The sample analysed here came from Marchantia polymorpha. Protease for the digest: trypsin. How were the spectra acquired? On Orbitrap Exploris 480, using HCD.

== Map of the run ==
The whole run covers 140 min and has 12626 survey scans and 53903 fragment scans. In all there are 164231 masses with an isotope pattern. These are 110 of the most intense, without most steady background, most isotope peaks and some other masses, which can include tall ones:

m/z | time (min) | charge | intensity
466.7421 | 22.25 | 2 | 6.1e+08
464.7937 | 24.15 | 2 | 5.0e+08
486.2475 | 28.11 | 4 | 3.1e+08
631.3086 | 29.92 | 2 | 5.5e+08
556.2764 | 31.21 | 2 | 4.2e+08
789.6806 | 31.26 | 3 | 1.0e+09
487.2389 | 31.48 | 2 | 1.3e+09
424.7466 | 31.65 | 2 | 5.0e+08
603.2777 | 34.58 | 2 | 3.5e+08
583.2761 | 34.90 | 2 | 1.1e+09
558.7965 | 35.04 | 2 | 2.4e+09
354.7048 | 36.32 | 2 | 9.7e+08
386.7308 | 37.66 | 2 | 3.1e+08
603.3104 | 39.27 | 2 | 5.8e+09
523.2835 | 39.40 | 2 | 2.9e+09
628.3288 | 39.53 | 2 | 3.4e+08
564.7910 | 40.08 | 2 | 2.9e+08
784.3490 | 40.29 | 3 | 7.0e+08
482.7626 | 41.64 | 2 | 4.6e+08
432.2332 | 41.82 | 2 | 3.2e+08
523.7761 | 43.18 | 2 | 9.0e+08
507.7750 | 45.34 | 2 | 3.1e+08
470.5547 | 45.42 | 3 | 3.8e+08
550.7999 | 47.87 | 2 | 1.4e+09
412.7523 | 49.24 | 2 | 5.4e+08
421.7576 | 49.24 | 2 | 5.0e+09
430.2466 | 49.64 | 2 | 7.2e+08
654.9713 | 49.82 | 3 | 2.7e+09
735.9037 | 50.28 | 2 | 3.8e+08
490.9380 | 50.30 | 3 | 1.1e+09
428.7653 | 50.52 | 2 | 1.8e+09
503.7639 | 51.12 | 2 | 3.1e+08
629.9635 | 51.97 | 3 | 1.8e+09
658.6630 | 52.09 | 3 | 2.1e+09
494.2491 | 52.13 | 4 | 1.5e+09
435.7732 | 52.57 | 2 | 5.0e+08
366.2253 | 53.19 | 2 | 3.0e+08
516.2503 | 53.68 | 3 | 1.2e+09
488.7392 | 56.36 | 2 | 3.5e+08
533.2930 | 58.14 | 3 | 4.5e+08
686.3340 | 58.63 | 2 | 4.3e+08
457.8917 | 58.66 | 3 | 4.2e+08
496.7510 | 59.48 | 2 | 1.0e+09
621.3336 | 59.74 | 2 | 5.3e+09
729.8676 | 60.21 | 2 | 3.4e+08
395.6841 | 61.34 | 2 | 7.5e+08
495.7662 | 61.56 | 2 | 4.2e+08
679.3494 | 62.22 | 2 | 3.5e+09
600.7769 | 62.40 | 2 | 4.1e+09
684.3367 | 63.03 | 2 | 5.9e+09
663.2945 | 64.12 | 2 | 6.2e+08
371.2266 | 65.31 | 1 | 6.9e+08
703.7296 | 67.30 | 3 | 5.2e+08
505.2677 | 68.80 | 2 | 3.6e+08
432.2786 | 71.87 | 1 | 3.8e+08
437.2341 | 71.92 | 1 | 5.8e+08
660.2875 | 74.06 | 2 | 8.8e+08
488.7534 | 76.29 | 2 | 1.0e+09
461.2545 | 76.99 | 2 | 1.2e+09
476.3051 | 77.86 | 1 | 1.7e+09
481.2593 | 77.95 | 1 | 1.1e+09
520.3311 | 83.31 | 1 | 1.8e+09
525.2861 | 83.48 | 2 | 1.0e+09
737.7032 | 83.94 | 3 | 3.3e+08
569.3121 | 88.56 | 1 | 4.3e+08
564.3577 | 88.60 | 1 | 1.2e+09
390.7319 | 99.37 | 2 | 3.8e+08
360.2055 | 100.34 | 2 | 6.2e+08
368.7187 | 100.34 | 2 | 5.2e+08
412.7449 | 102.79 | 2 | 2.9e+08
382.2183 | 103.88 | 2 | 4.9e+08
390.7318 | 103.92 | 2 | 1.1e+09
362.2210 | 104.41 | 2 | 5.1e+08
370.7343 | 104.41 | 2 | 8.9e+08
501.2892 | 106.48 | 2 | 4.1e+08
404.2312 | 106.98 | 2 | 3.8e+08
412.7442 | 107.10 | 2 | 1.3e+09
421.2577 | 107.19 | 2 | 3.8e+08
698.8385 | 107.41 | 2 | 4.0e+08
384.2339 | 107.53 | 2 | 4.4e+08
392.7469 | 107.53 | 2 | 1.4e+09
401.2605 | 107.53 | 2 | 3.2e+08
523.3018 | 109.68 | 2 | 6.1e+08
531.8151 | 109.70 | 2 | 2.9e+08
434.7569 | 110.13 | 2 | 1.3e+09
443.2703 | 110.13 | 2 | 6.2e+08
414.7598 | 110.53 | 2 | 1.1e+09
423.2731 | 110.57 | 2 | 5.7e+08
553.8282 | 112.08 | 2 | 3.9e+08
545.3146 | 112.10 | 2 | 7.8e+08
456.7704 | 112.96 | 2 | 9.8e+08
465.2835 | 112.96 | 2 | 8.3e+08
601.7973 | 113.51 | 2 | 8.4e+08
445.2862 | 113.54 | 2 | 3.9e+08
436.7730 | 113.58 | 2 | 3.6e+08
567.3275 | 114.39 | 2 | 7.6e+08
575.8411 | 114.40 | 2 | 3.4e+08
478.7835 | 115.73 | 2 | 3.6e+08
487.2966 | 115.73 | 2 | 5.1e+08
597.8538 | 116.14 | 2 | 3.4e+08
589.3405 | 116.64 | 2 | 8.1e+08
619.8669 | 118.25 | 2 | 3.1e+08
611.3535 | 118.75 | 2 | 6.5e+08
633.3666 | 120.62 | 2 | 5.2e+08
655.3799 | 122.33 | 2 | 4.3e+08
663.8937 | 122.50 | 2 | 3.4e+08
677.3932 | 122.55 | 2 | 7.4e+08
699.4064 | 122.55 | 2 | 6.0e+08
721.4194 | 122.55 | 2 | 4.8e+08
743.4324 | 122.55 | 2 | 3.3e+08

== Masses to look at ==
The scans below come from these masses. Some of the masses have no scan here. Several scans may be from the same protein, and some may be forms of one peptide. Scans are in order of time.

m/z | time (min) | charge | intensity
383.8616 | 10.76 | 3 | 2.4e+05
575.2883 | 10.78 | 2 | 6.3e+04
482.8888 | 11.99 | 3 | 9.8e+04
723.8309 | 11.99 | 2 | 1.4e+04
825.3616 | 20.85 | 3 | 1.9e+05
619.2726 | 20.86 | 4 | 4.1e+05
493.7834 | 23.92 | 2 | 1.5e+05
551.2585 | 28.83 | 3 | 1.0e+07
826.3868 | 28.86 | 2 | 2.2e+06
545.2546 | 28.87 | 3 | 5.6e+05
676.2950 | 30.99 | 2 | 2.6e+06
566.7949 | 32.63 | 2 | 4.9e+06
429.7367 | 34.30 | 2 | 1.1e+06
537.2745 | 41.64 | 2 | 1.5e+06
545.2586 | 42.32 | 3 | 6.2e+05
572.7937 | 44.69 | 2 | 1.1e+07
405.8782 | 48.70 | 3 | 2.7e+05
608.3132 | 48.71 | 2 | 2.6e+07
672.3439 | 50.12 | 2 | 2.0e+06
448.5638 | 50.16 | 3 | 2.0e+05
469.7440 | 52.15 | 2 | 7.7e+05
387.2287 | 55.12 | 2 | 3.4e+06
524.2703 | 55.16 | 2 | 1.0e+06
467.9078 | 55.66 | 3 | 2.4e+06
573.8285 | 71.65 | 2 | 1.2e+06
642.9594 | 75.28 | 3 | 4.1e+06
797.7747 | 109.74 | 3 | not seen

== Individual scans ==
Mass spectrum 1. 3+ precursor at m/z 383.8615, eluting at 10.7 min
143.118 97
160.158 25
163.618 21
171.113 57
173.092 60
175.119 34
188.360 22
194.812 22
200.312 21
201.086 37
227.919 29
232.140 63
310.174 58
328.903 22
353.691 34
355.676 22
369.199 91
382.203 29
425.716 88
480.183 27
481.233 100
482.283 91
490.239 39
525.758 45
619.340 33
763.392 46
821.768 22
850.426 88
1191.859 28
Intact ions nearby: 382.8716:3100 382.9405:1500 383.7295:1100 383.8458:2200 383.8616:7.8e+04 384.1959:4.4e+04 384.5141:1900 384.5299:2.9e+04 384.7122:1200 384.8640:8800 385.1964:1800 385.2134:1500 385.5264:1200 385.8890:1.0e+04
Assignment: VAESGSHLHGR [very high, 99%]
Protein: XS domain-containing protein (AXG93_4368s1930, A0A176VZC0)
Fragment assignments: {"y1": 175.119, "y2": 232.140, "y3": 369.199, "y4": 482.283, "y5": 619.340, "y5^2": 310.174, "y6^2": 353.691, "y7": 763.392, "y7^2": 382.203, "y8": 850.426, "y8^2": 425.716, "y9^2": 490.239, "y10^2": 525.758, "b2": 171.113, "y9-H2O^2": 481.233, "a2": 143.118, "int. AE-CO": 173.092, "int. AE": 201.086}

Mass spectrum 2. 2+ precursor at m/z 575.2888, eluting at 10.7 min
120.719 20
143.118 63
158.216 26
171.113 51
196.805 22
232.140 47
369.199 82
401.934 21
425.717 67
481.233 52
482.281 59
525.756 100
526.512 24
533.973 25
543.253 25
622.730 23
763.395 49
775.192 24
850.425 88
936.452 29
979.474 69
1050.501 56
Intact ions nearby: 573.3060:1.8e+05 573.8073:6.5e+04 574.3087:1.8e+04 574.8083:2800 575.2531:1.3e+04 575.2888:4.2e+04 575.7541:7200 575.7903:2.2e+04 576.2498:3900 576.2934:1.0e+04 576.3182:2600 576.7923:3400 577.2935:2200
The same neutral mass as scan 1, in a different charge state and at about the same time. The peaks in common include scan 1's b2, y2, y3, y4, y7, y8, y8^2 and y10^2.
Assignment: VAESGSHLHGR [very high, 99%]
Protein: XS domain-containing protein (AXG93_4368s1930, A0A176VZC0)
Fragment assignments: {"y2": 232.140, "y3": 369.199, "y4": 482.281, "y7": 763.395, "y8": 850.425, "y8^2": 425.717, "y9": 979.474, "y10": 1050.501, "y10^2": 525.756, "b2": 171.113, "y9-H2O^2": 481.233, "a2": 143.118}

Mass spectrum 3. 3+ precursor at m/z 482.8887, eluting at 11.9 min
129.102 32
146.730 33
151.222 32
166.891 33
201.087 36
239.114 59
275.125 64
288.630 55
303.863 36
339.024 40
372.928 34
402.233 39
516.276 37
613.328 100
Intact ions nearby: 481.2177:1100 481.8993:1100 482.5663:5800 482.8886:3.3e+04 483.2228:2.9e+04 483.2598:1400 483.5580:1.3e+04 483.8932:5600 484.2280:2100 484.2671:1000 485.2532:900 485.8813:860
Assignment: HHTEAEEPNGPTK [high, 90%]
Protein: Major facilitator superfamily (MFS) profile domain-containing protein (AXG93_4542s1250, A0A176W0K9)
Fragment assignments: {"y4": 402.233, "y5": 516.276, "y6": 613.328, "b2": 275.125, "b5^2": 288.630, "y1-H2O": 129.102, "int. EA": 201.087, "int. HT": 239.114}

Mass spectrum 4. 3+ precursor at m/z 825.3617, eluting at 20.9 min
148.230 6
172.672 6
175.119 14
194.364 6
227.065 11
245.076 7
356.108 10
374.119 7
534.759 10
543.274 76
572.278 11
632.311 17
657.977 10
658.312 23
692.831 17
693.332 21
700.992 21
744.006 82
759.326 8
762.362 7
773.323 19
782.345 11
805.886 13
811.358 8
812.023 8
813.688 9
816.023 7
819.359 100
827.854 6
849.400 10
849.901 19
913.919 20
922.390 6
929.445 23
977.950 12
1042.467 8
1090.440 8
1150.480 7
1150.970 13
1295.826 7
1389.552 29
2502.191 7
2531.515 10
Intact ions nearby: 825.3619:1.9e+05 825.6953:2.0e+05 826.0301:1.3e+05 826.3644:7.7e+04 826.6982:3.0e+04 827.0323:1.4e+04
Assignment: EDEEQESSRPSDRPAESQQNR [high, 90%]
Protein: C3H1-type domain-containing protein (AXG93_2446s1180, A0A176W9I8)
Fragment assignments: {"y1": 175.119, "y5": 632.311, "y8": 929.445, "y9^2": 543.274, "y12^2": 692.831, "y18^3": 700.992, "y19^3": 744.006, "y20^3": 782.345, "b2": 245.076, "b3": 374.119, "b12": 1389.552, "b13^2": 773.323, "b20^2": 1150.480, "y9-NH3^2": 534.759, "y13-NH3^2": 762.362, "y14-NH3^2": 805.886, "y15-NH3^2": 849.400, "y16-NH3^2": 913.919, "y17-NH3^2": 977.950, "y18-NH3^2": 1042.467, "b2-H2O": 227.065, "b3-H2O": 356.108, "precursor-H2O^3": 819.359, "y12^2 13C": 693.332, "y15-NH3^2 13C": 849.901}

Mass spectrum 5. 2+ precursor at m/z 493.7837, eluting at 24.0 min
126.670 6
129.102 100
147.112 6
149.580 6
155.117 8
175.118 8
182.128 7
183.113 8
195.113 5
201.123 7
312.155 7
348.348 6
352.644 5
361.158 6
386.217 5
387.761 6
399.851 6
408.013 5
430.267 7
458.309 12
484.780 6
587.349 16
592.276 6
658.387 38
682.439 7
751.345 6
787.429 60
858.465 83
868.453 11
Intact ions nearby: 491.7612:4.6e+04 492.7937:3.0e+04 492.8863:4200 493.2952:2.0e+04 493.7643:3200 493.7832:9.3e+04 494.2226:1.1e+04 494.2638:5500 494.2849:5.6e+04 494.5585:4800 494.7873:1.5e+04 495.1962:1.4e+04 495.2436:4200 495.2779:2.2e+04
Assignment: KAEAEVAIR [very high, 99%]
Protein: Major facilitator superfamily (MFS) profile domain-containing protein (AXG93_215s1190, A0A176W2M8)
Fragment assignments: {"y1": 175.118, "y4": 458.309, "y5": 587.349, "y6": 658.387, "y7": 787.429, "y8": 858.465, "b2-H2O": 182.128, "b2-NH3": 183.113, "b3-NH3": 312.155, "precursor-H2O^2": 484.780}

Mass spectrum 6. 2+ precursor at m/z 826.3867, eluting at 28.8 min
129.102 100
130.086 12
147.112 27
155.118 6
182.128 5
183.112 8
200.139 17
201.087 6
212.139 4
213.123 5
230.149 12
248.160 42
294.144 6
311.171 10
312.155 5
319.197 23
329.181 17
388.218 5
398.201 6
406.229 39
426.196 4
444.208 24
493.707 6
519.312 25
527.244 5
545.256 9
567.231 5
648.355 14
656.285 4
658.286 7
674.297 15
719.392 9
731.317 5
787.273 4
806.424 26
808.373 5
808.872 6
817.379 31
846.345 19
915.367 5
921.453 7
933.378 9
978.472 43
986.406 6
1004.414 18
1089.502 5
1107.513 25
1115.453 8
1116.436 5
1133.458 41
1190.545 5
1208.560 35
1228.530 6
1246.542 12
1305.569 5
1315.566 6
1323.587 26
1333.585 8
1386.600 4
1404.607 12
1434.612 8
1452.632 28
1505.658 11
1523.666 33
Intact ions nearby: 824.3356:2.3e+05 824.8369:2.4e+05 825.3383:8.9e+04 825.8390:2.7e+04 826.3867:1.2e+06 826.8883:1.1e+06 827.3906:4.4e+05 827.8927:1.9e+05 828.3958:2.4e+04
Assignment: KAEDTEGDSAELSATK [very high, 99%]
Protein: Clathrin adaptor alpha/beta/gamma-adaptin appendage Ig-like subdomain domain-containing protein (AXG93_4102s1020, A0A176VW45)
Fragment assignments: {"y1": 147.112, "y2": 248.160, "y3": 319.197, "y4": 406.229, "y5": 519.312, "y6": 648.355, "y7": 719.392, "y8": 806.424, "y9": 921.453, "y10": 978.472, "y11": 1107.513, "y12": 1208.560, "y13": 1323.587, "y14": 1452.632, "y15": 1523.666, "b2": 200.139, "b3": 329.181, "b4": 444.208, "b5": 545.256, "b6": 674.297, "b7": 731.317, "b8": 846.345, "b9": 933.378, "b10": 1004.414, "b11": 1133.458, "b11^2": 567.231, "b12": 1246.542, "b14": 1404.607, "b15": 1505.658, "y1-H2O": 129.102, "y1-NH3": 130.086, "y2-H2O": 230.149, "y4-H2O": 388.218, "y11-H2O": 1089.502, "y12-H2O": 1190.545, "y13-H2O": 1305.569, "y14-H2O": 1434.612, "b2-H2O": 182.128, "b2-NH3": 183.112, "b3-H2O": 311.171, "b3-NH3": 312.155, "b4-H2O": 426.196, "b5-H2O": 527.244, "b6-H2O": 656.285, "b9-H2O": 915.367, "b10-H2O": 986.406, "b10-H2O^2": 493.707, "b11-H2O": 1115.453, "b11-NH3": 1116.436, "b12-H2O": 1228.530, "b13-H2O": 1315.566, "b13-H2O^2": 658.286, "b14-H2O": 1386.600, "precursor-H2O^2": 817.379, "int. AE": 201.087}

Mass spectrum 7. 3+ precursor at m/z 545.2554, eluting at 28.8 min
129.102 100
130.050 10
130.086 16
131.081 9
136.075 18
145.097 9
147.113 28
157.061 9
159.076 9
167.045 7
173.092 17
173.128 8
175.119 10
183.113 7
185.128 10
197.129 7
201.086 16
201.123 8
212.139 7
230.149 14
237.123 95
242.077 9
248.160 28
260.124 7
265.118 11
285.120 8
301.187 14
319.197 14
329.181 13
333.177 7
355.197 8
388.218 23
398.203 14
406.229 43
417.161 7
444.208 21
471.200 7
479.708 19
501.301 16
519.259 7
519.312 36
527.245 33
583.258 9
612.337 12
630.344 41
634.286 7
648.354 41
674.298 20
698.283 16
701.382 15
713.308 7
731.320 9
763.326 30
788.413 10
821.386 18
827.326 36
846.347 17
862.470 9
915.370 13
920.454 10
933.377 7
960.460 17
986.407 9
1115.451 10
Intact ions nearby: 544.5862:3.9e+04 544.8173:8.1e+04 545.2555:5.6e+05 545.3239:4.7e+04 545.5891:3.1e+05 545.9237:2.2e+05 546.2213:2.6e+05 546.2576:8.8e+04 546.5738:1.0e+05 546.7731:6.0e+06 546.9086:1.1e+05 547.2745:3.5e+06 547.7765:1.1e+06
Against scan 6, this peptide measures about 18.01 Da lighter. Shared peaks include scan 6's b7, b8, b9, y1, y2, y3, y4 and y5. Moved by the same mass: that scan's b11 to 1115.451, y6 to 630.344, y7 to 701.382, y8 to 788.413, y10 to 960.460.
Assignment: KAEDTEGDSAE[Dehydrated]LSATK [moderate, 80%]
Protein: Clathrin adaptor alpha/beta/gamma-adaptin appendage Ig-like subdomain domain-containing protein (AXG93_4102s1020, A0A176VW45), if the peptide is right
Fragment assignments: {"y1": 147.113, "y2": 248.160, "y3": 319.197, "y4": 406.229, "y5": 519.312, "y6": 630.344, "y7": 701.382, "y8": 788.413, "y10": 960.460, "b3": 329.181, "b4": 444.208, "b6": 674.298, "b7": 731.320, "b8": 846.347, "b9": 933.377, "b11": 1115.451, "y1-H2O": 129.102, "y1-NH3": 130.086, "y2-H2O": 230.149, "y4-H2O": 388.218, "y5-H2O": 501.301, "y6-H2O": 612.337, "b2-NH3": 183.113, "b5-H2O": 527.245, "b7-H2O": 713.308, "b9-H2O": 915.370, "b10-H2O": 986.407, "a3": 301.187, "int. SA-CO": 131.081, "int. AT-CO": 145.097, "int. SA": 159.076, "int. AT": 173.092, "int. LS-CO": 173.128, "int. AE": 201.086, "int. LS": 201.123, "int. SAT": 260.124, "int. AEDT": 417.161}

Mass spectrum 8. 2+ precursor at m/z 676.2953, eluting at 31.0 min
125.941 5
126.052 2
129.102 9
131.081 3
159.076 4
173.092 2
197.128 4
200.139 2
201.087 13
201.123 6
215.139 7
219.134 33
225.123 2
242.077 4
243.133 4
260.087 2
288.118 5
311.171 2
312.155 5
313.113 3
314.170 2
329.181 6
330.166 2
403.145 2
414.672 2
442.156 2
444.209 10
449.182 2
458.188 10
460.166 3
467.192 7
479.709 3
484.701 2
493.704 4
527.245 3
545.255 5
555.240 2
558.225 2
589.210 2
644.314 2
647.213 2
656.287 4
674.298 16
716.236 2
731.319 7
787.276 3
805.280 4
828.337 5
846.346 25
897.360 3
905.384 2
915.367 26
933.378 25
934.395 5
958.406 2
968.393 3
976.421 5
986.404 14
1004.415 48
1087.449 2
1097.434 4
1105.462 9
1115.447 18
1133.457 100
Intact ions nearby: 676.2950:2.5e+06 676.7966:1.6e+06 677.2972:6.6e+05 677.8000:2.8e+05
Relative to scan 6, this peptide measures about 300.18 Da lighter. Recurring here: that scan's b4, b5, b6, b7, b8, b9, b10 and b11. Moved by the same mass: scan 6's y5 to 219.134 (y2 here).
Assignment: KAEDTEGDSAELS [very high, 99%]
Protein: Clathrin adaptor alpha/beta/gamma-adaptin appendage Ig-like subdomain domain-containing protein (AXG93_4102s1020, A0A176VW45)
Fragment assignments: {"y2": 219.134, "b2": 200.139, "b3": 329.181, "b4": 444.209, "b5": 545.255, "b6": 674.298, "b7": 731.319, "b8": 846.346, "b9": 933.378, "b9^2": 467.192, "b10": 1004.415, "b11": 1133.457, "y2-H2O": 201.123, "y3-H2O": 330.166, "b3-H2O": 311.171, "b3-NH3": 312.155, "b5-H2O": 527.245, "b6-H2O": 656.287, "b8-H2O": 828.337, "b8-H2O^2": 414.672, "b9-H2O": 915.367, "b9-H2O^2": 458.188, "b10-H2O": 986.404, "b10-H2O^2": 493.704, "b11-H2O": 1115.447, "b11-H2O^2": 558.225, "a9": 905.384, "a10": 976.421, "a11": 1105.462, "int. SA-CO": 131.081, "int. SA": 159.076, "int. AE-CO": 173.092, "int. AE": 201.087, "int. EL-CO": 215.139, "int. EL-H2O": 225.123, "int. GDS-H2O": 242.077, "int. EL": 243.133, "int. GDS": 260.087, "int. TEG": 288.118, "int. AEL": 314.170, "int. DTEG": 403.145}

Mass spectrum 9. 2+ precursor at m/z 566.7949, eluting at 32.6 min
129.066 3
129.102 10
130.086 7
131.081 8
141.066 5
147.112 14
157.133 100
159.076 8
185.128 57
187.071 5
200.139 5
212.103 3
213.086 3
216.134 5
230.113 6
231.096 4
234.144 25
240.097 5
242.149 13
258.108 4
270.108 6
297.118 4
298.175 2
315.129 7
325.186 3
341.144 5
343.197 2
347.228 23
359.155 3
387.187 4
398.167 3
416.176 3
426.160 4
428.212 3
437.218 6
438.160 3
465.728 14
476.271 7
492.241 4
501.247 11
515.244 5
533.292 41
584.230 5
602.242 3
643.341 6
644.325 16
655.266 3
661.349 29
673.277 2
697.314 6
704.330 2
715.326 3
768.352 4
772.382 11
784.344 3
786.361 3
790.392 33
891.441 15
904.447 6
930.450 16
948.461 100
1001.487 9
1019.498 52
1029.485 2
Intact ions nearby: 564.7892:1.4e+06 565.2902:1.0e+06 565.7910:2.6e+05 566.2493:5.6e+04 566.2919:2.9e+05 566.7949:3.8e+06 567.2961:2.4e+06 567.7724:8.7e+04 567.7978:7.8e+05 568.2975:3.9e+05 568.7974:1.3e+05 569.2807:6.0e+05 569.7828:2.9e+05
Assignment: LAGTEQGELSK [very high, 99%]
Protein: XS domain-containing protein (AXG93_4368s1930, A0A176VZC0)
Fragment assignments: {"y1": 147.112, "y2": 234.144, "y3": 347.228, "y4": 476.271, "y5": 533.292, "y6": 661.349, "y7": 790.392, "y8": 891.441, "y9": 948.461, "y10": 1019.498, "b2": 185.128, "b3": 242.149, "b4": 343.197, "b8": 786.361, "y1-H2O": 129.102, "y1-NH3": 130.086, "y2-H2O": 216.134, "y6-H2O": 643.341, "y6-NH3": 644.325, "y7-H2O": 772.382, "y7-NH3^2": 387.187, "y8-H2O^2": 437.218, "y9-H2O": 930.450, "y9-H2O^2": 465.728, "y10-H2O": 1001.487, "y10-H2O^2": 501.247, "b4-H2O": 325.186, "b8-H2O": 768.352, "a2": 157.133, "int. AG": 129.066, "int. GT-CO": 131.081, "int. GT-H2O": 141.066, "int. GT": 159.076, "int. GE": 187.071, "int. AGT-H2O": 212.103, "int. TE-H2O": 213.086, "int. AGT": 230.113, "int. TE": 231.096, "int. EQ-H2O": 240.097, "int. EQ": 258.108, "int. EQG-H2O": 297.118, "int. EQG": 315.129, "int. TEQ-H2O": 341.144, "int. TEQ": 359.155, "int. GTEQ": 416.176, "int. QGEL": 428.212}

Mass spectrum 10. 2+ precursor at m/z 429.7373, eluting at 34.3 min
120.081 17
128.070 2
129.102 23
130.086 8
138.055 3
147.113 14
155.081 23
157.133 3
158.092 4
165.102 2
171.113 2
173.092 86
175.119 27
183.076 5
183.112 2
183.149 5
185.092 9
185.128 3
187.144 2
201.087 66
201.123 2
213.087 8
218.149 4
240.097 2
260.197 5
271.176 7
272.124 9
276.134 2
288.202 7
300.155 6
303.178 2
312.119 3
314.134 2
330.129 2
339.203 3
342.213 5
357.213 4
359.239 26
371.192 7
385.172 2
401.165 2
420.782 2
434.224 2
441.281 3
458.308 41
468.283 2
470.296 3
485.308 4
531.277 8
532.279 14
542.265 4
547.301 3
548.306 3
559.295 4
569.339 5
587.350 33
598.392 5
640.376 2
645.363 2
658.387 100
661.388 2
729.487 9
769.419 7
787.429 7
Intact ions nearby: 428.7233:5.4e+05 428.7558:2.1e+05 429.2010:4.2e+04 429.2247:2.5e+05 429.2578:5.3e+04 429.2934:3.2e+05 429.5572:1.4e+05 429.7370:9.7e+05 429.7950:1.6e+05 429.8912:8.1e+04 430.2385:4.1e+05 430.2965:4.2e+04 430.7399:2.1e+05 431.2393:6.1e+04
Compared with scan 5, this peptide measures about 128.09 Da lighter. Recurring here: scan 5's y1, y4, y5, y6 and y7.
Assignment: AEAEVAIR [very high, 99%]
Protein: Major facilitator superfamily (MFS) profile domain-containing protein (AXG93_215s1190, A0A176W2M8)
Fragment assignments: {"y1": 175.119, "y2": 288.202, "y3": 359.239, "y4": 458.308, "y5": 587.350, "y6": 658.387, "y7": 787.429, "b2": 201.087, "b3": 272.124, "b4": 401.165, "y1-NH3": 158.092, "y2-NH3": 271.176, "y3-NH3": 342.213, "y4-NH3": 441.281, "y5-H2O": 569.339, "y6-H2O": 640.376, "y7-H2O": 769.419, "b2-H2O": 183.076, "a2": 173.092, "int. AI-CO": 157.133, "int. VA": 171.113, "int. AI": 185.128, "int. AEV": 300.155, "int. EAE-H2O": 312.119, "int. EAE": 330.129, "int. AEVA": 371.192}

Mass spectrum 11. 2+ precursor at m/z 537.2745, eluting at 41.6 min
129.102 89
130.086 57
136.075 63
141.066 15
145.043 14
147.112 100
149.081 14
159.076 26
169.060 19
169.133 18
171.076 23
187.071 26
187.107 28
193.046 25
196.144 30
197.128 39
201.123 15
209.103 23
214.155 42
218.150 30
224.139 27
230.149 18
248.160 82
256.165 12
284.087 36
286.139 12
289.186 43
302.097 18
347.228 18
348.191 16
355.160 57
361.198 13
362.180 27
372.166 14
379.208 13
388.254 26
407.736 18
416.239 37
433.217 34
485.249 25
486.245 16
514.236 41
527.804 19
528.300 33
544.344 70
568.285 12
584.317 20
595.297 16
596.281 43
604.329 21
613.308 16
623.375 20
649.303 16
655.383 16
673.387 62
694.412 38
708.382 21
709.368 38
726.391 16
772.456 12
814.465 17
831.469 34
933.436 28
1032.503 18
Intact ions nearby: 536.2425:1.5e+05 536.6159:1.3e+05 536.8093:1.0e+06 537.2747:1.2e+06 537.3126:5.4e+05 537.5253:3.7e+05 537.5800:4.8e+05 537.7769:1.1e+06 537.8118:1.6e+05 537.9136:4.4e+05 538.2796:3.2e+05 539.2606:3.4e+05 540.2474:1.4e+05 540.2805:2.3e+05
Assignment: EGDVEGVVAAK [very high, 99%]
Protein: Major facilitator superfamily (MFS) profile domain-containing protein (AXG93_215s1190, A0A176W2M8)
Fragment assignments: {"y1": 147.112, "y2": 218.150, "y3": 289.186, "y4": 388.254, "y6": 544.344, "y7": 673.387, "y8": 772.456, "b2": 187.071, "b3": 302.097, "y1-H2O": 129.102, "y1-NH3": 130.086, "y2-NH3": 201.123, "b2-H2O": 169.060, "b3-H2O": 284.087, "a2": 159.076, "int. GVV": 256.165, "int. VEG": 286.139}

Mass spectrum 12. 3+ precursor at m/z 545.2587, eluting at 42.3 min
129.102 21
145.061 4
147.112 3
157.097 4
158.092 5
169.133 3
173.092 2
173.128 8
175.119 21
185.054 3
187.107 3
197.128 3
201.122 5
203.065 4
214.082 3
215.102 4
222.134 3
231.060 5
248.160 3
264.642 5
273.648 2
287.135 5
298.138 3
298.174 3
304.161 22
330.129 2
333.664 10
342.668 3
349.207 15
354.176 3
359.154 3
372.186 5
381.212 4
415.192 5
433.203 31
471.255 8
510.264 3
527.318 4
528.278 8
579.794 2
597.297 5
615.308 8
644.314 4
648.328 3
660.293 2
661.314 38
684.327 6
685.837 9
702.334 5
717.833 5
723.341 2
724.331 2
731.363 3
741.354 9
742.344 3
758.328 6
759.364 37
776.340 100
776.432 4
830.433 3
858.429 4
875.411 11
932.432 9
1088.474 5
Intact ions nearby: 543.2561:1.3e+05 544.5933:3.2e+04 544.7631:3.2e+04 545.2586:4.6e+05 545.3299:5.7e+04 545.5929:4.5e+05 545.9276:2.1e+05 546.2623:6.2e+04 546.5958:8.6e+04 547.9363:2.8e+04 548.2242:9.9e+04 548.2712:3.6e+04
Assignment: KQDVGSSGVDDLEER [very high, 99%]
Protein: Uncharacterized protein (Mp_5g06990, A0AAF6BFS2)
Fragment assignments: {"y1": 175.119, "y2": 304.161, "y3": 433.203, "y4^2": 273.648, "y5": 661.314, "y6": 776.340, "y7": 875.411, "y8": 932.432, "b3": 372.186, "b4": 471.255, "b5": 528.278, "b5^2": 264.642, "b6": 615.308, "b7": 702.334, "b8": 759.364, "b9": 858.429, "b11": 1088.474, "y1-NH3": 158.092, "y2-NH3": 287.135, "y3-H2O": 415.192, "y6-H2O": 758.328, "b3-H2O": 354.176, "b5-H2O": 510.264, "b6-H2O": 597.297, "b7-H2O": 684.327, "b7-H2O^2": 342.668, "b8-H2O": 741.354, "a8": 731.363, "a9": 830.433, "int. VG-CO": 129.102, "int. GS": 145.061, "int. VG": 157.097, "int. DV-CO": 187.107, "int. DD-CO": 203.065, "int. DV": 215.102, "int. DD": 231.060, "int. VDD": 330.129, "int. DVGS": 359.154}

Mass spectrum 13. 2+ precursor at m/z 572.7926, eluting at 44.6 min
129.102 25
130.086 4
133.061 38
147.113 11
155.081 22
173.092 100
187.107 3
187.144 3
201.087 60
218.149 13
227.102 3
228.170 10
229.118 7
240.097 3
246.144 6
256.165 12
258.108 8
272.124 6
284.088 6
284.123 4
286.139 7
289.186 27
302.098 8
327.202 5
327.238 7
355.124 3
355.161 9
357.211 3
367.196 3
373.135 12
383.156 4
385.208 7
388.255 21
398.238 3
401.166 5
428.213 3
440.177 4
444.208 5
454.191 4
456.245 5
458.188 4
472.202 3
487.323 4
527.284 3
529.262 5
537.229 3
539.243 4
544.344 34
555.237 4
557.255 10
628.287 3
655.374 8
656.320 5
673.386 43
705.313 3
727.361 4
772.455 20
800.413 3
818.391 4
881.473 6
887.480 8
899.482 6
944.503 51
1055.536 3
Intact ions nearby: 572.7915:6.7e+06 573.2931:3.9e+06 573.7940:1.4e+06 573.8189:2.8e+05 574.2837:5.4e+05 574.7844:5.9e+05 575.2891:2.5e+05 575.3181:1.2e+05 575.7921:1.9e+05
Relative to scan 11, the neutral mass is about 71.04 Da heavier. The peaks in common include that scan's y1, y2, y3, y4, y6, y7 and y8. Moved by the same mass: that scan's b2 to 258.108 (b3 here), b3 to 373.135 (b4 here).
Assignment: AEGDVEGVVAAK [very high, 99%]
Protein: Major facilitator superfamily (MFS) profile domain-containing protein (AXG93_215s1190, A0A176W2M8)
Fragment assignments: {"y1": 147.113, "y2": 218.149, "y3": 289.186, "y4": 388.255, "y5": 487.323, "y6": 544.344, "y7": 673.386, "y8": 772.455, "y9": 887.480, "y10": 944.503, "b2": 201.087, "b3": 258.108, "b4": 373.135, "b5": 472.202, "y1-H2O": 129.102, "y1-NH3": 130.086, "y7-H2O": 655.374, "y11-H2O": 1055.536, "b3-H2O": 240.097, "b4-H2O": 355.124, "b5-H2O": 454.191, "a2": 173.092, "a5": 444.208, "int. VE": 229.118, "int. GVV": 256.165, "int. GDV": 272.124, "int. EGD-H2O": 284.088, "int. VEG": 286.139, "int. EGD": 302.098, "int. GVVA": 327.202, "int. VEGV": 385.208, "int. EGDV": 401.166}

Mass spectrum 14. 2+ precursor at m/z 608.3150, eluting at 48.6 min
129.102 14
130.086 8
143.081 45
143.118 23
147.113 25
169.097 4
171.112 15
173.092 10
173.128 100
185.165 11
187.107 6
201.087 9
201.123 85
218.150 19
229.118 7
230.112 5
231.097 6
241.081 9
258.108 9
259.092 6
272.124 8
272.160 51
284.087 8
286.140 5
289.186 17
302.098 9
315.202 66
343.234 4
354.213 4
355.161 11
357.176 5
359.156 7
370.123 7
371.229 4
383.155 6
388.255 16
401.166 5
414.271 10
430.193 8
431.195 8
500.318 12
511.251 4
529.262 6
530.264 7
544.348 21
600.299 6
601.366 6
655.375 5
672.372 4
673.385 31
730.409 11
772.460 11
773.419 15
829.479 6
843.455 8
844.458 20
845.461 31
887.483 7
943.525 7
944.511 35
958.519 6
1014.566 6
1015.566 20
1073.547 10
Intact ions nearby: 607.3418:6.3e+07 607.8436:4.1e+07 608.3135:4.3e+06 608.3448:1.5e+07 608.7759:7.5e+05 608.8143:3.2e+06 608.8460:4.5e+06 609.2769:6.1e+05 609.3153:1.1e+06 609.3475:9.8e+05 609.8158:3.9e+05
Compared with scan 13, the neutral mass is about 71.04 Da heavier. Shared peaks include that scan's y2, y3, y4, y6, y7, y8, y9 and y10. Shifted by that mass: that scan's b2 to 272.124 (b3 here).
Assignment: AAEGDVEGVVAAK [very high, 99%]
Protein: Major facilitator superfamily (MFS) profile domain-containing protein (AXG93_215s1190, A0A176W2M8)
Fragment assignments: {"y1": 147.113, "y2": 218.150, "y3": 289.186, "y4": 388.255, "y6": 544.348, "y7": 673.385, "y8": 772.460, "y9": 887.483, "y10": 944.511, "y11": 1073.547, "b2": 143.081, "b3": 272.124, "y1-H2O": 129.102, "y1-NH3": 130.086, "y2-NH3": 201.123, "y3-NH3": 272.160, "y4-NH3": 371.229, "y7-H2O": 655.375, "int. VA-CO": 143.118, "int. VA": 171.112, "int. AE-CO": 173.092, "int. AE": 201.087, "int. VE": 229.118, "int. AEG": 258.108, "int. EGD-H2O": 284.087, "int. VEG": 286.140, "int. EGD": 302.098, "int. EGDV": 401.166}

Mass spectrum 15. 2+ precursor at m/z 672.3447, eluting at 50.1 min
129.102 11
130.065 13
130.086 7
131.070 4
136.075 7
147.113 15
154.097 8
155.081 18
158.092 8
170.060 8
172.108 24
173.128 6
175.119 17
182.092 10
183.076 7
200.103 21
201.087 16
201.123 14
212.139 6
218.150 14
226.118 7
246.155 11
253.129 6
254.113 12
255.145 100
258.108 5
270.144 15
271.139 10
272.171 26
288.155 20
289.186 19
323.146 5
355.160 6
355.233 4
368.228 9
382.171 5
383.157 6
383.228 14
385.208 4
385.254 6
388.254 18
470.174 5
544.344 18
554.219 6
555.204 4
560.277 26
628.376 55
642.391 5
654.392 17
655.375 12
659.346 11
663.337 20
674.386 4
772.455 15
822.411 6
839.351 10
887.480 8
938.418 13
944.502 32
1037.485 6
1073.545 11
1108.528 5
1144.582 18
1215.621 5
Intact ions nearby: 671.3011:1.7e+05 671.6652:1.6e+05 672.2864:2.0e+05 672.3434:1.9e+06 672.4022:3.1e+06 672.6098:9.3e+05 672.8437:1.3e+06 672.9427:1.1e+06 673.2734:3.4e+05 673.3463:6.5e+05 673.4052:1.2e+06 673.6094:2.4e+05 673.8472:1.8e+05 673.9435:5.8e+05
Against scan 14, the neutral mass is about 128.06 Da heavier. Recurring here: that scan's y2, y3, y4, y6, y8, y9, y10 and y11. Moved by the same mass: that scan's b2 to 271.139 (b3 here).
Assignment: QAAEGDVEGVVAAK [very high, 99%]
Protein: Major facilitator superfamily (MFS) profile domain-containing protein (AXG93_215s1190, A0A176W2M8)
Fragment assignments: {"y1": 147.113, "y2": 218.150, "y3": 289.186, "y4": 388.254, "y6": 544.344, "y8": 772.455, "y9": 887.480, "y10": 944.502, "y11": 1073.545, "y12": 1144.582, "y13": 1215.621, "b2": 200.103, "b3": 271.139, "y1-H2O": 129.102, "y1-NH3": 130.086, "y2-NH3": 201.123, "y7-H2O": 655.375, "b2-H2O": 182.092, "b2-NH3": 183.076, "b3-H2O": 253.129, "b3-NH3": 254.113, "b4-H2O": 382.171, "b4-NH3": 383.157, "b6-H2O": 554.219, "b6-NH3": 555.204, "b9-H2O": 839.351, "b10-H2O": 938.418, "b11-H2O": 1037.485, "b12-H2O": 1108.528, "a2": 172.108, "precursor-H2O^2": 663.337, "int. AE": 201.087, "int. AEG": 258.108, "int. VEGV": 385.208}

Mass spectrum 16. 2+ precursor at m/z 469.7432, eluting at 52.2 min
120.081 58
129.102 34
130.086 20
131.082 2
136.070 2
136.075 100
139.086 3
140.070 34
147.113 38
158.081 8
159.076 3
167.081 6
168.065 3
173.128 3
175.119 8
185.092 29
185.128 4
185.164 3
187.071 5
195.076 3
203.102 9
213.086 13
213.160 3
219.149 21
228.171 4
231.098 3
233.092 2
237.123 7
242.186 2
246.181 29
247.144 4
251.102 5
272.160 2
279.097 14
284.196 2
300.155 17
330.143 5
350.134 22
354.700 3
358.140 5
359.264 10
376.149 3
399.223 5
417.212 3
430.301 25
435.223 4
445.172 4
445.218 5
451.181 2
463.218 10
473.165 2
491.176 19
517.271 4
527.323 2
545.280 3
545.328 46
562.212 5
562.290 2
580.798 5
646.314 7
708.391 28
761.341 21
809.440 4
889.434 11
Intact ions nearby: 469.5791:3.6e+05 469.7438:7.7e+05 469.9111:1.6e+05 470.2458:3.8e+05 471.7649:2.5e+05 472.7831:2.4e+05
Assignment: ETYDALVK [very high, 99%]
Protein: ATP citrate synthase (AXG93_1217s1090, A0A176VT24)
Fragment assignments: {"y1": 147.113, "y2": 246.181, "y3": 359.264, "y4": 430.301, "y5": 545.328, "y6": 708.391, "y6^2": 354.700, "y7": 809.440, "b2": 231.098, "y1-H2O": 129.102, "y1-NH3": 130.086, "y2-H2O": 228.171, "y5-H2O": 527.323, "b2-H2O": 213.086, "b3-H2O": 376.149, "b4-H2O": 491.176, "b5-H2O": 562.212, "a2": 203.102, "int. DA-CO": 159.076, "int. AL": 185.128, "int. LV-CO": 185.164, "int. DA": 187.071, "int. LV": 213.160, "int. YD-CO": 251.102, "int. YD": 279.097, "int. ALV": 284.196, "int. DAL": 300.155, "int. YDA": 350.134, "int. DALV": 399.223, "int. TYDA": 451.181, "int. YDAL": 463.218, "immonium Y": 136.075}
Apparently also in the isolation window: FVASLKDENIDR, charge 3, m/z 469.58; its peaks: y1 175.119, b2 247.144, y4 517.271, y5 646.314, y6 761.341, y7 889.434

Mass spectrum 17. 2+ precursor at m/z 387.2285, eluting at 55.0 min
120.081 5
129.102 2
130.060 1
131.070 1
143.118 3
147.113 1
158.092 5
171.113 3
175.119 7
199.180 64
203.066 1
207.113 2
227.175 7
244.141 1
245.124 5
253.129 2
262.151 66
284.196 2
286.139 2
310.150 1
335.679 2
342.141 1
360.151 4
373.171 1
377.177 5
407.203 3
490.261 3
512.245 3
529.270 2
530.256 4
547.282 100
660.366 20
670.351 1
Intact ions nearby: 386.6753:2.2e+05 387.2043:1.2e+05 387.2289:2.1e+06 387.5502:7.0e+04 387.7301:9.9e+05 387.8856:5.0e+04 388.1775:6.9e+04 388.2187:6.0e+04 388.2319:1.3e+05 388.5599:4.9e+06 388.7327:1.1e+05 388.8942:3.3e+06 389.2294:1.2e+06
Assignment: LIGLDSR [high, 90%]
Protein: phosphopyruvate hydratase (AXG93_2839s1230, A0A176VEL9)
Fragment assignments: {"y1": 175.119, "y2": 262.151, "y3": 377.177, "y4": 490.261, "y5": 547.282, "y6": 660.366, "b2": 227.175, "b3": 284.196, "y1-NH3": 158.092, "y2-H2O": 244.141, "y2-NH3": 245.124, "y3-NH3": 360.151, "y5-H2O": 529.270, "y5-NH3": 530.256, "a2": 199.180, "int. IG-CO": 143.118, "int. IG": 171.113, "int. DS": 203.066, "int. GLD": 286.139, "int. GLDS": 373.171}

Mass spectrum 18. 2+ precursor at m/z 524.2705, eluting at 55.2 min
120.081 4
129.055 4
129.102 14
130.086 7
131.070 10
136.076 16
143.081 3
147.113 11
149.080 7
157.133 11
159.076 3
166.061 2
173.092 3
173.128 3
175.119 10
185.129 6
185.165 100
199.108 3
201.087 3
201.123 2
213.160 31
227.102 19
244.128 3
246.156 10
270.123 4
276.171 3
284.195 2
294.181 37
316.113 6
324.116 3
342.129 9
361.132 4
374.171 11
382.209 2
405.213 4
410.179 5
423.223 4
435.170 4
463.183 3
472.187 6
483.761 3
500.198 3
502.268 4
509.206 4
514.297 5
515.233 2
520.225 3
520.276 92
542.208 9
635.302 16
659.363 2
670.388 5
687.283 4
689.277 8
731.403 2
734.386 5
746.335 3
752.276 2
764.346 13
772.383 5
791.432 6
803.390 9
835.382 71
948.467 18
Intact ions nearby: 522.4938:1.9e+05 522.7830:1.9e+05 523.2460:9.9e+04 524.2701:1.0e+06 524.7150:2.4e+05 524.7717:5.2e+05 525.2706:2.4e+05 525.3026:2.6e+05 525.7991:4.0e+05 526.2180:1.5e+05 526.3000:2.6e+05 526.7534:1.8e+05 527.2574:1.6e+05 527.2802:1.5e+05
Assignment: VLAEDPEFK [very high, 99%]
Protein: Plant heme peroxidase family profile domain-containing protein (AXG93_4697s1380, A0A176VQC6)
Fragment assignments: {"y1": 147.113, "y2": 294.181, "y3": 423.223, "y4": 520.276, "y5": 635.302, "y6": 764.346, "y7": 835.382, "y8": 948.467, "b2": 213.160, "b3": 284.195, "y1-H2O": 129.102, "y1-NH3": 130.086, "y2-H2O": 276.171, "y3-H2O": 405.213, "y4-H2O": 502.268, "y6-H2O": 746.335, "a2": 185.165, "int. LA-CO": 157.133, "int. AE-CO": 173.092, "int. LA": 185.129, "int. PE-CO": 199.108, "int. AE": 201.087, "int. PE": 227.102, "int. AED": 316.113, "int. EDP-H2O": 324.116, "int. EDP": 342.129, "int. PEF": 374.171, "immonium F": 120.081}

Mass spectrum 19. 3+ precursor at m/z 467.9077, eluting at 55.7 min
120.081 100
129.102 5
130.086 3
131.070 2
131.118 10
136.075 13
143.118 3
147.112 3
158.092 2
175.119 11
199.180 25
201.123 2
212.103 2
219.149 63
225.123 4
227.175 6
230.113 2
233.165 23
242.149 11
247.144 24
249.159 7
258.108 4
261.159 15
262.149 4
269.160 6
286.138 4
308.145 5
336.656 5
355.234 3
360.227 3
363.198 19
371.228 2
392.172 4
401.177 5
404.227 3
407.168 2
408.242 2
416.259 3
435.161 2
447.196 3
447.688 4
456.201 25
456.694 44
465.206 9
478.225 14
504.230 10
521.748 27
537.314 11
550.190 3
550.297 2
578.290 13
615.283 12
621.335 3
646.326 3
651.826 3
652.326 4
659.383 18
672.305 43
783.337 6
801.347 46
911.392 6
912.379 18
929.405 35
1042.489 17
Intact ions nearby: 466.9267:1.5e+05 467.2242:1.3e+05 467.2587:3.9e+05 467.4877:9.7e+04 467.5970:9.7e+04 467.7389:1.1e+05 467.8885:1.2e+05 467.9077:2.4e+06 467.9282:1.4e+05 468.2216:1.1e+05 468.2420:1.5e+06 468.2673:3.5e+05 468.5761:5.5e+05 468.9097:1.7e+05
Assignment: VFLLQEGHDTSR [very high, 99%]
Protein: Major facilitator superfamily (MFS) profile domain-containing protein (AXG93_4542s1250, A0A176W0K9)
Fragment assignments: {"y1": 175.119, "y2": 262.149, "y3": 363.198, "y4": 478.225, "y5": 615.283, "y5^2": 308.145, "y6": 672.305, "y6^2": 336.656, "y7": 801.347, "y7^2": 401.177, "y8": 929.405, "y8^2": 465.206, "y9": 1042.489, "y9^2": 521.748, "y10^2": 578.290, "y11^2": 651.826, "b2": 247.144, "b3": 360.227, "y1-NH3": 158.092, "y7-H2O": 783.337, "y7-H2O^2": 392.172, "y8-H2O": 911.392, "y8-NH3": 912.379, "y8-H2O^2": 456.201, "y8-NH3^2": 456.694, "a2": 219.149, "int. LL-CO": 199.180, "int. LL": 227.175, "int. QE-CO": 230.113, "int. FL-CO": 233.165, "int. LQ": 242.149, "int. QE": 258.108, "int. FL": 261.159, "int. LLQ": 355.234, "immonium F": 120.081, "y11^2 13C": 652.326}

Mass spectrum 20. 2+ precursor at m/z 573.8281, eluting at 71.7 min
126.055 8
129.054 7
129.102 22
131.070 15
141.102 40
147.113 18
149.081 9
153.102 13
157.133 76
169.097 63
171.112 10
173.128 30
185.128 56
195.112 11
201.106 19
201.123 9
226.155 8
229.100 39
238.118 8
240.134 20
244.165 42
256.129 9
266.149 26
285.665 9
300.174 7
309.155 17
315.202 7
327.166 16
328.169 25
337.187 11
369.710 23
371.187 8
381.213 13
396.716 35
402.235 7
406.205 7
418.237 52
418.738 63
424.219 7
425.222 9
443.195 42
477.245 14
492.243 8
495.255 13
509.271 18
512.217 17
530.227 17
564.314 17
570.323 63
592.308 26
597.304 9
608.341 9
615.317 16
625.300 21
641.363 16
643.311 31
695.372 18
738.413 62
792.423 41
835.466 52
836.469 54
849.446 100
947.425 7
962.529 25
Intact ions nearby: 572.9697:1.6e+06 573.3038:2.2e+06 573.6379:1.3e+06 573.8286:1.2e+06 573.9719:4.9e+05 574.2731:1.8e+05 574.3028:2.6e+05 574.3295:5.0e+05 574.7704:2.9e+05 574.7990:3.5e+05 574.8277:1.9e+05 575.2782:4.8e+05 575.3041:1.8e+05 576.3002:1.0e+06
Assignment: ALIGPSVQFSK [very high, 99%]
Protein: Major facilitator superfamily (MFS) profile domain-containing protein (AXG93_4542s1250, A0A176W0K9)
Fragment assignments: {"y1": 147.113, "y3": 381.213, "y4": 509.271, "y5": 608.341, "y6": 695.372, "y7": 792.423, "y7^2": 396.716, "y8": 849.446, "y8^2": 425.222, "y9": 962.529, "b2": 185.128, "y1-H2O": 129.102, "y4-NH3": 492.243, "a2": 157.133}

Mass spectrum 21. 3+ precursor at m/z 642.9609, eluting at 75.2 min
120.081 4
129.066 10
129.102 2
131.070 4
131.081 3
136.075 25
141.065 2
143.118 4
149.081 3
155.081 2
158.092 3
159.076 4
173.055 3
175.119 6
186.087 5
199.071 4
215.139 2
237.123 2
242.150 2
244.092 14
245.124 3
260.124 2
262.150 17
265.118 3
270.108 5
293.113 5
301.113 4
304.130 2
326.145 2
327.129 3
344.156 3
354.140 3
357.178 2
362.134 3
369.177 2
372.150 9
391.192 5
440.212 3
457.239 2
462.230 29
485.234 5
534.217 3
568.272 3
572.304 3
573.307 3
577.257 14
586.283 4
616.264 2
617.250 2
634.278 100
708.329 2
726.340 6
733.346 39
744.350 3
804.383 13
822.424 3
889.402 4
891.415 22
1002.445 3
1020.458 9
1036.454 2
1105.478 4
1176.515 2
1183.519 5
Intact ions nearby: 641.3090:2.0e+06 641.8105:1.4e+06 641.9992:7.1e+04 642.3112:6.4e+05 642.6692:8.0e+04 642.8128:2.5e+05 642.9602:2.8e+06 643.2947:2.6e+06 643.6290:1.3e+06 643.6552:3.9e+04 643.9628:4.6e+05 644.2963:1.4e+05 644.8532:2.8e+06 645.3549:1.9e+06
Assignment: unassigned

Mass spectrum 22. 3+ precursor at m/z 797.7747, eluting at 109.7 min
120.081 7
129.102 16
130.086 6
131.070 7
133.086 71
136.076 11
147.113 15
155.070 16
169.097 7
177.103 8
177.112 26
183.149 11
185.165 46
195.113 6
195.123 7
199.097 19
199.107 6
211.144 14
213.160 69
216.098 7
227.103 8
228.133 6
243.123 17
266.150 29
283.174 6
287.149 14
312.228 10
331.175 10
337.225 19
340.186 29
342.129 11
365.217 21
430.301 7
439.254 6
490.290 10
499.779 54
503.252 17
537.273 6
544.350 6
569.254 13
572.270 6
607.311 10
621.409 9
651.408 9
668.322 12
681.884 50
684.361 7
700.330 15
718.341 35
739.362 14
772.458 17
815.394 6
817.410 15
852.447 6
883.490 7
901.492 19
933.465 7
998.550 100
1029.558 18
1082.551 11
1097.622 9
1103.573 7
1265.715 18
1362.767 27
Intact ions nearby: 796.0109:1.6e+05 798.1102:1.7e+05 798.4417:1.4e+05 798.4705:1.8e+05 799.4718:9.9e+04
Assignment: VIVPLEYSQPPAVPEDLNVAIK [very high, 99%]
Protein: ATP citrate synthase (AXG93_1217s1090, A0A176VT24)
Fragment assignments: {"y1": 147.113, "y4": 430.301, "y5": 544.350, "y7": 772.458, "y9": 998.550, "y9^2": 499.779, "y10": 1097.622, "y12": 1265.715, "y13": 1362.767, "y13^2": 681.884, "b2": 213.160, "b3": 312.228, "b6": 651.408, "b8": 901.492, "b9": 1029.558, "y1-H2O": 129.102, "y1-NH3": 130.086, "b8-H2O": 883.490, "a2": 185.165, "int. PA": 169.097, "int. PL-CO": 183.149, "int. PP": 195.113, "int. PE-CO": 199.107, "int. PL": 211.144, "int. SQ": 216.098, "int. PE": 227.103, "int. LN": 228.133, "int. PPA": 266.150, "int. PLE": 340.186, "int. PED": 342.129, "int. PPAV": 365.217, "int. VPLE": 439.254, "int. PLEY": 503.252, "int. PEDLN": 569.254, "int. PEDLNV": 668.322, "int. PLEYSQ": 718.341, "immonium Y": 136.076}

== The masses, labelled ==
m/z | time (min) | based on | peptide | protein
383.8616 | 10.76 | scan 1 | VAESGSHLHGR | XS domain-containing protein (A0A176VZC0)
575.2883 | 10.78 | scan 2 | VAESGSHLHGR | XS domain-containing protein (A0A176VZC0)
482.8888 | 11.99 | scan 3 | HHTEAEEPNGPTK | Major facilitator superfamily (MFS) profile domain-containing protein (A0A176W0K9)
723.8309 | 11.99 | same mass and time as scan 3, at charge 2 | HHTEAEEPNGPTK | Major facilitator superfamily (MFS) profile domain-containing protein (A0A176W0K9)
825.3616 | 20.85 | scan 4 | EDEEQESSRPSDRPAESQQNR | C3H1-type domain-containing protein (A0A176W9I8)
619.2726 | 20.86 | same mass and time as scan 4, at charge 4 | EDEEQESSRPSDRPAESQQNR | C3H1-type domain-containing protein (A0A176W9I8)
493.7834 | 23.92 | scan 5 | KAEAEVAIR | Major facilitator superfamily (MFS) profile domain-containing protein (A0A176W2M8)
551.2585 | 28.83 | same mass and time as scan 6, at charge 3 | KAEDTEGDSAELSATK | Clathrin adaptor alpha/beta/gamma-adaptin appendage Ig-like subdomain domain-containing protein (A0A176VW45)
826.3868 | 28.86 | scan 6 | KAEDTEGDSAELSATK | Clathrin adaptor alpha/beta/gamma-adaptin appendage Ig-like subdomain domain-containing protein (A0A176VW45)
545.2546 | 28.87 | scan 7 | KAEDTEGDSAE[Dehydrated]LSATK (uncertain) | Clathrin adaptor alpha/beta/gamma-adaptin appendage Ig-like subdomain domain-containing protein (A0A176VW45), if the peptide is right
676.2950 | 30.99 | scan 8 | KAEDTEGDSAELS | Clathrin adaptor alpha/beta/gamma-adaptin appendage Ig-like subdomain domain-containing protein (A0A176VW45)
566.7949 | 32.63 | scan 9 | LAGTEQGELSK | XS domain-containing protein (A0A176VZC0)
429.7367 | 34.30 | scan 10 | AEAEVAIR | Major facilitator superfamily (MFS) profile domain-containing protein (A0A176W2M8)
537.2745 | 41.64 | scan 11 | EGDVEGVVAAK | Major facilitator superfamily (MFS) profile domain-containing protein (A0A176W2M8)
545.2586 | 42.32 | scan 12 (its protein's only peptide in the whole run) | KQDVGSSGVDDLEER | Uncharacterized protein (A0AAF6BFS2) (rests on one peptide)
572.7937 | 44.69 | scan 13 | AEGDVEGVVAAK | Major facilitator superfamily (MFS) profile domain-containing protein (A0A176W2M8)
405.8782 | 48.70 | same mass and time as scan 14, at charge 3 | AAEGDVEGVVAAK | Major facilitator superfamily (MFS) profile domain-containing protein (A0A176W2M8)
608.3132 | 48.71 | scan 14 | AAEGDVEGVVAAK | Major facilitator superfamily (MFS) profile domain-containing protein (A0A176W2M8)
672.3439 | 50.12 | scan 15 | QAAEGDVEGVVAAK | Major facilitator superfamily (MFS) profile domain-containing protein (A0A176W2M8)
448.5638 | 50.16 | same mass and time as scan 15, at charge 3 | QAAEGDVEGVVAAK | Major facilitator superfamily (MFS) profile domain-containing protein (A0A176W2M8)
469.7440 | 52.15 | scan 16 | ETYDALVK | ATP citrate synthase (A0A176VT24)
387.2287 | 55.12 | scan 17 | LIGLDSR | phosphopyruvate hydratase (A0A176VEL9)
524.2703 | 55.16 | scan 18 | VLAEDPEFK | Plant heme peroxidase family profile domain-containing protein (A0A176VQC6)
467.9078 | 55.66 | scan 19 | VFLLQEGHDTSR | Major facilitator superfamily (MFS) profile domain-containing protein (A0A176W0K9)
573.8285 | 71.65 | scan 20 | ALIGPSVQFSK | Major facilitator superfamily (MFS) profile domain-containing protein (A0A176W0K9)
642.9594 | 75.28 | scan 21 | unknown | -
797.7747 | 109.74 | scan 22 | VIVPLEYSQPPAVPEDLNVAIK | ATP citrate synthase (A0A176VT24)

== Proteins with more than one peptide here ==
- Scans 1, 2 and 9: 2 peptides of XS domain-containing protein (AXG93_4368s1930, A0A176VZC0). These scans cover residues 24-34 and 198-208 of its 1013 residues.
- Scans 3, 19 and 20: 3 peptides of Major facilitator superfamily (MFS) profile domain-containing protein (AXG93_4542s1250, A0A176W0K9). These scans cover residues 426-437, 457-467 and 724-736 of its 738 residues.
- Scans 5, 10, 11, 13, 14 and 15: 6 peptides of Major facilitator superfamily (MFS) profile domain-containing protein (AXG93_215s1190, A0A176W2M8). These scans cover residues 84-97 and 299-307 of its 548 residues.
- Scans 6 and 8: 2 peptides of Clathrin adaptor alpha/beta/gamma-adaptin appendage Ig-like subdomain domain-containing protein (AXG93_4102s1020, A0A176VW45). These scans cover residues 687-702 of its 1099 residues. Scan 7 may belong here too.
- Scans 16 and 22: 2 peptides of ATP citrate synthase (AXG93_1217s1090, A0A176VT24). These scans cover residues 312-319 and 322-343 of its 648 residues.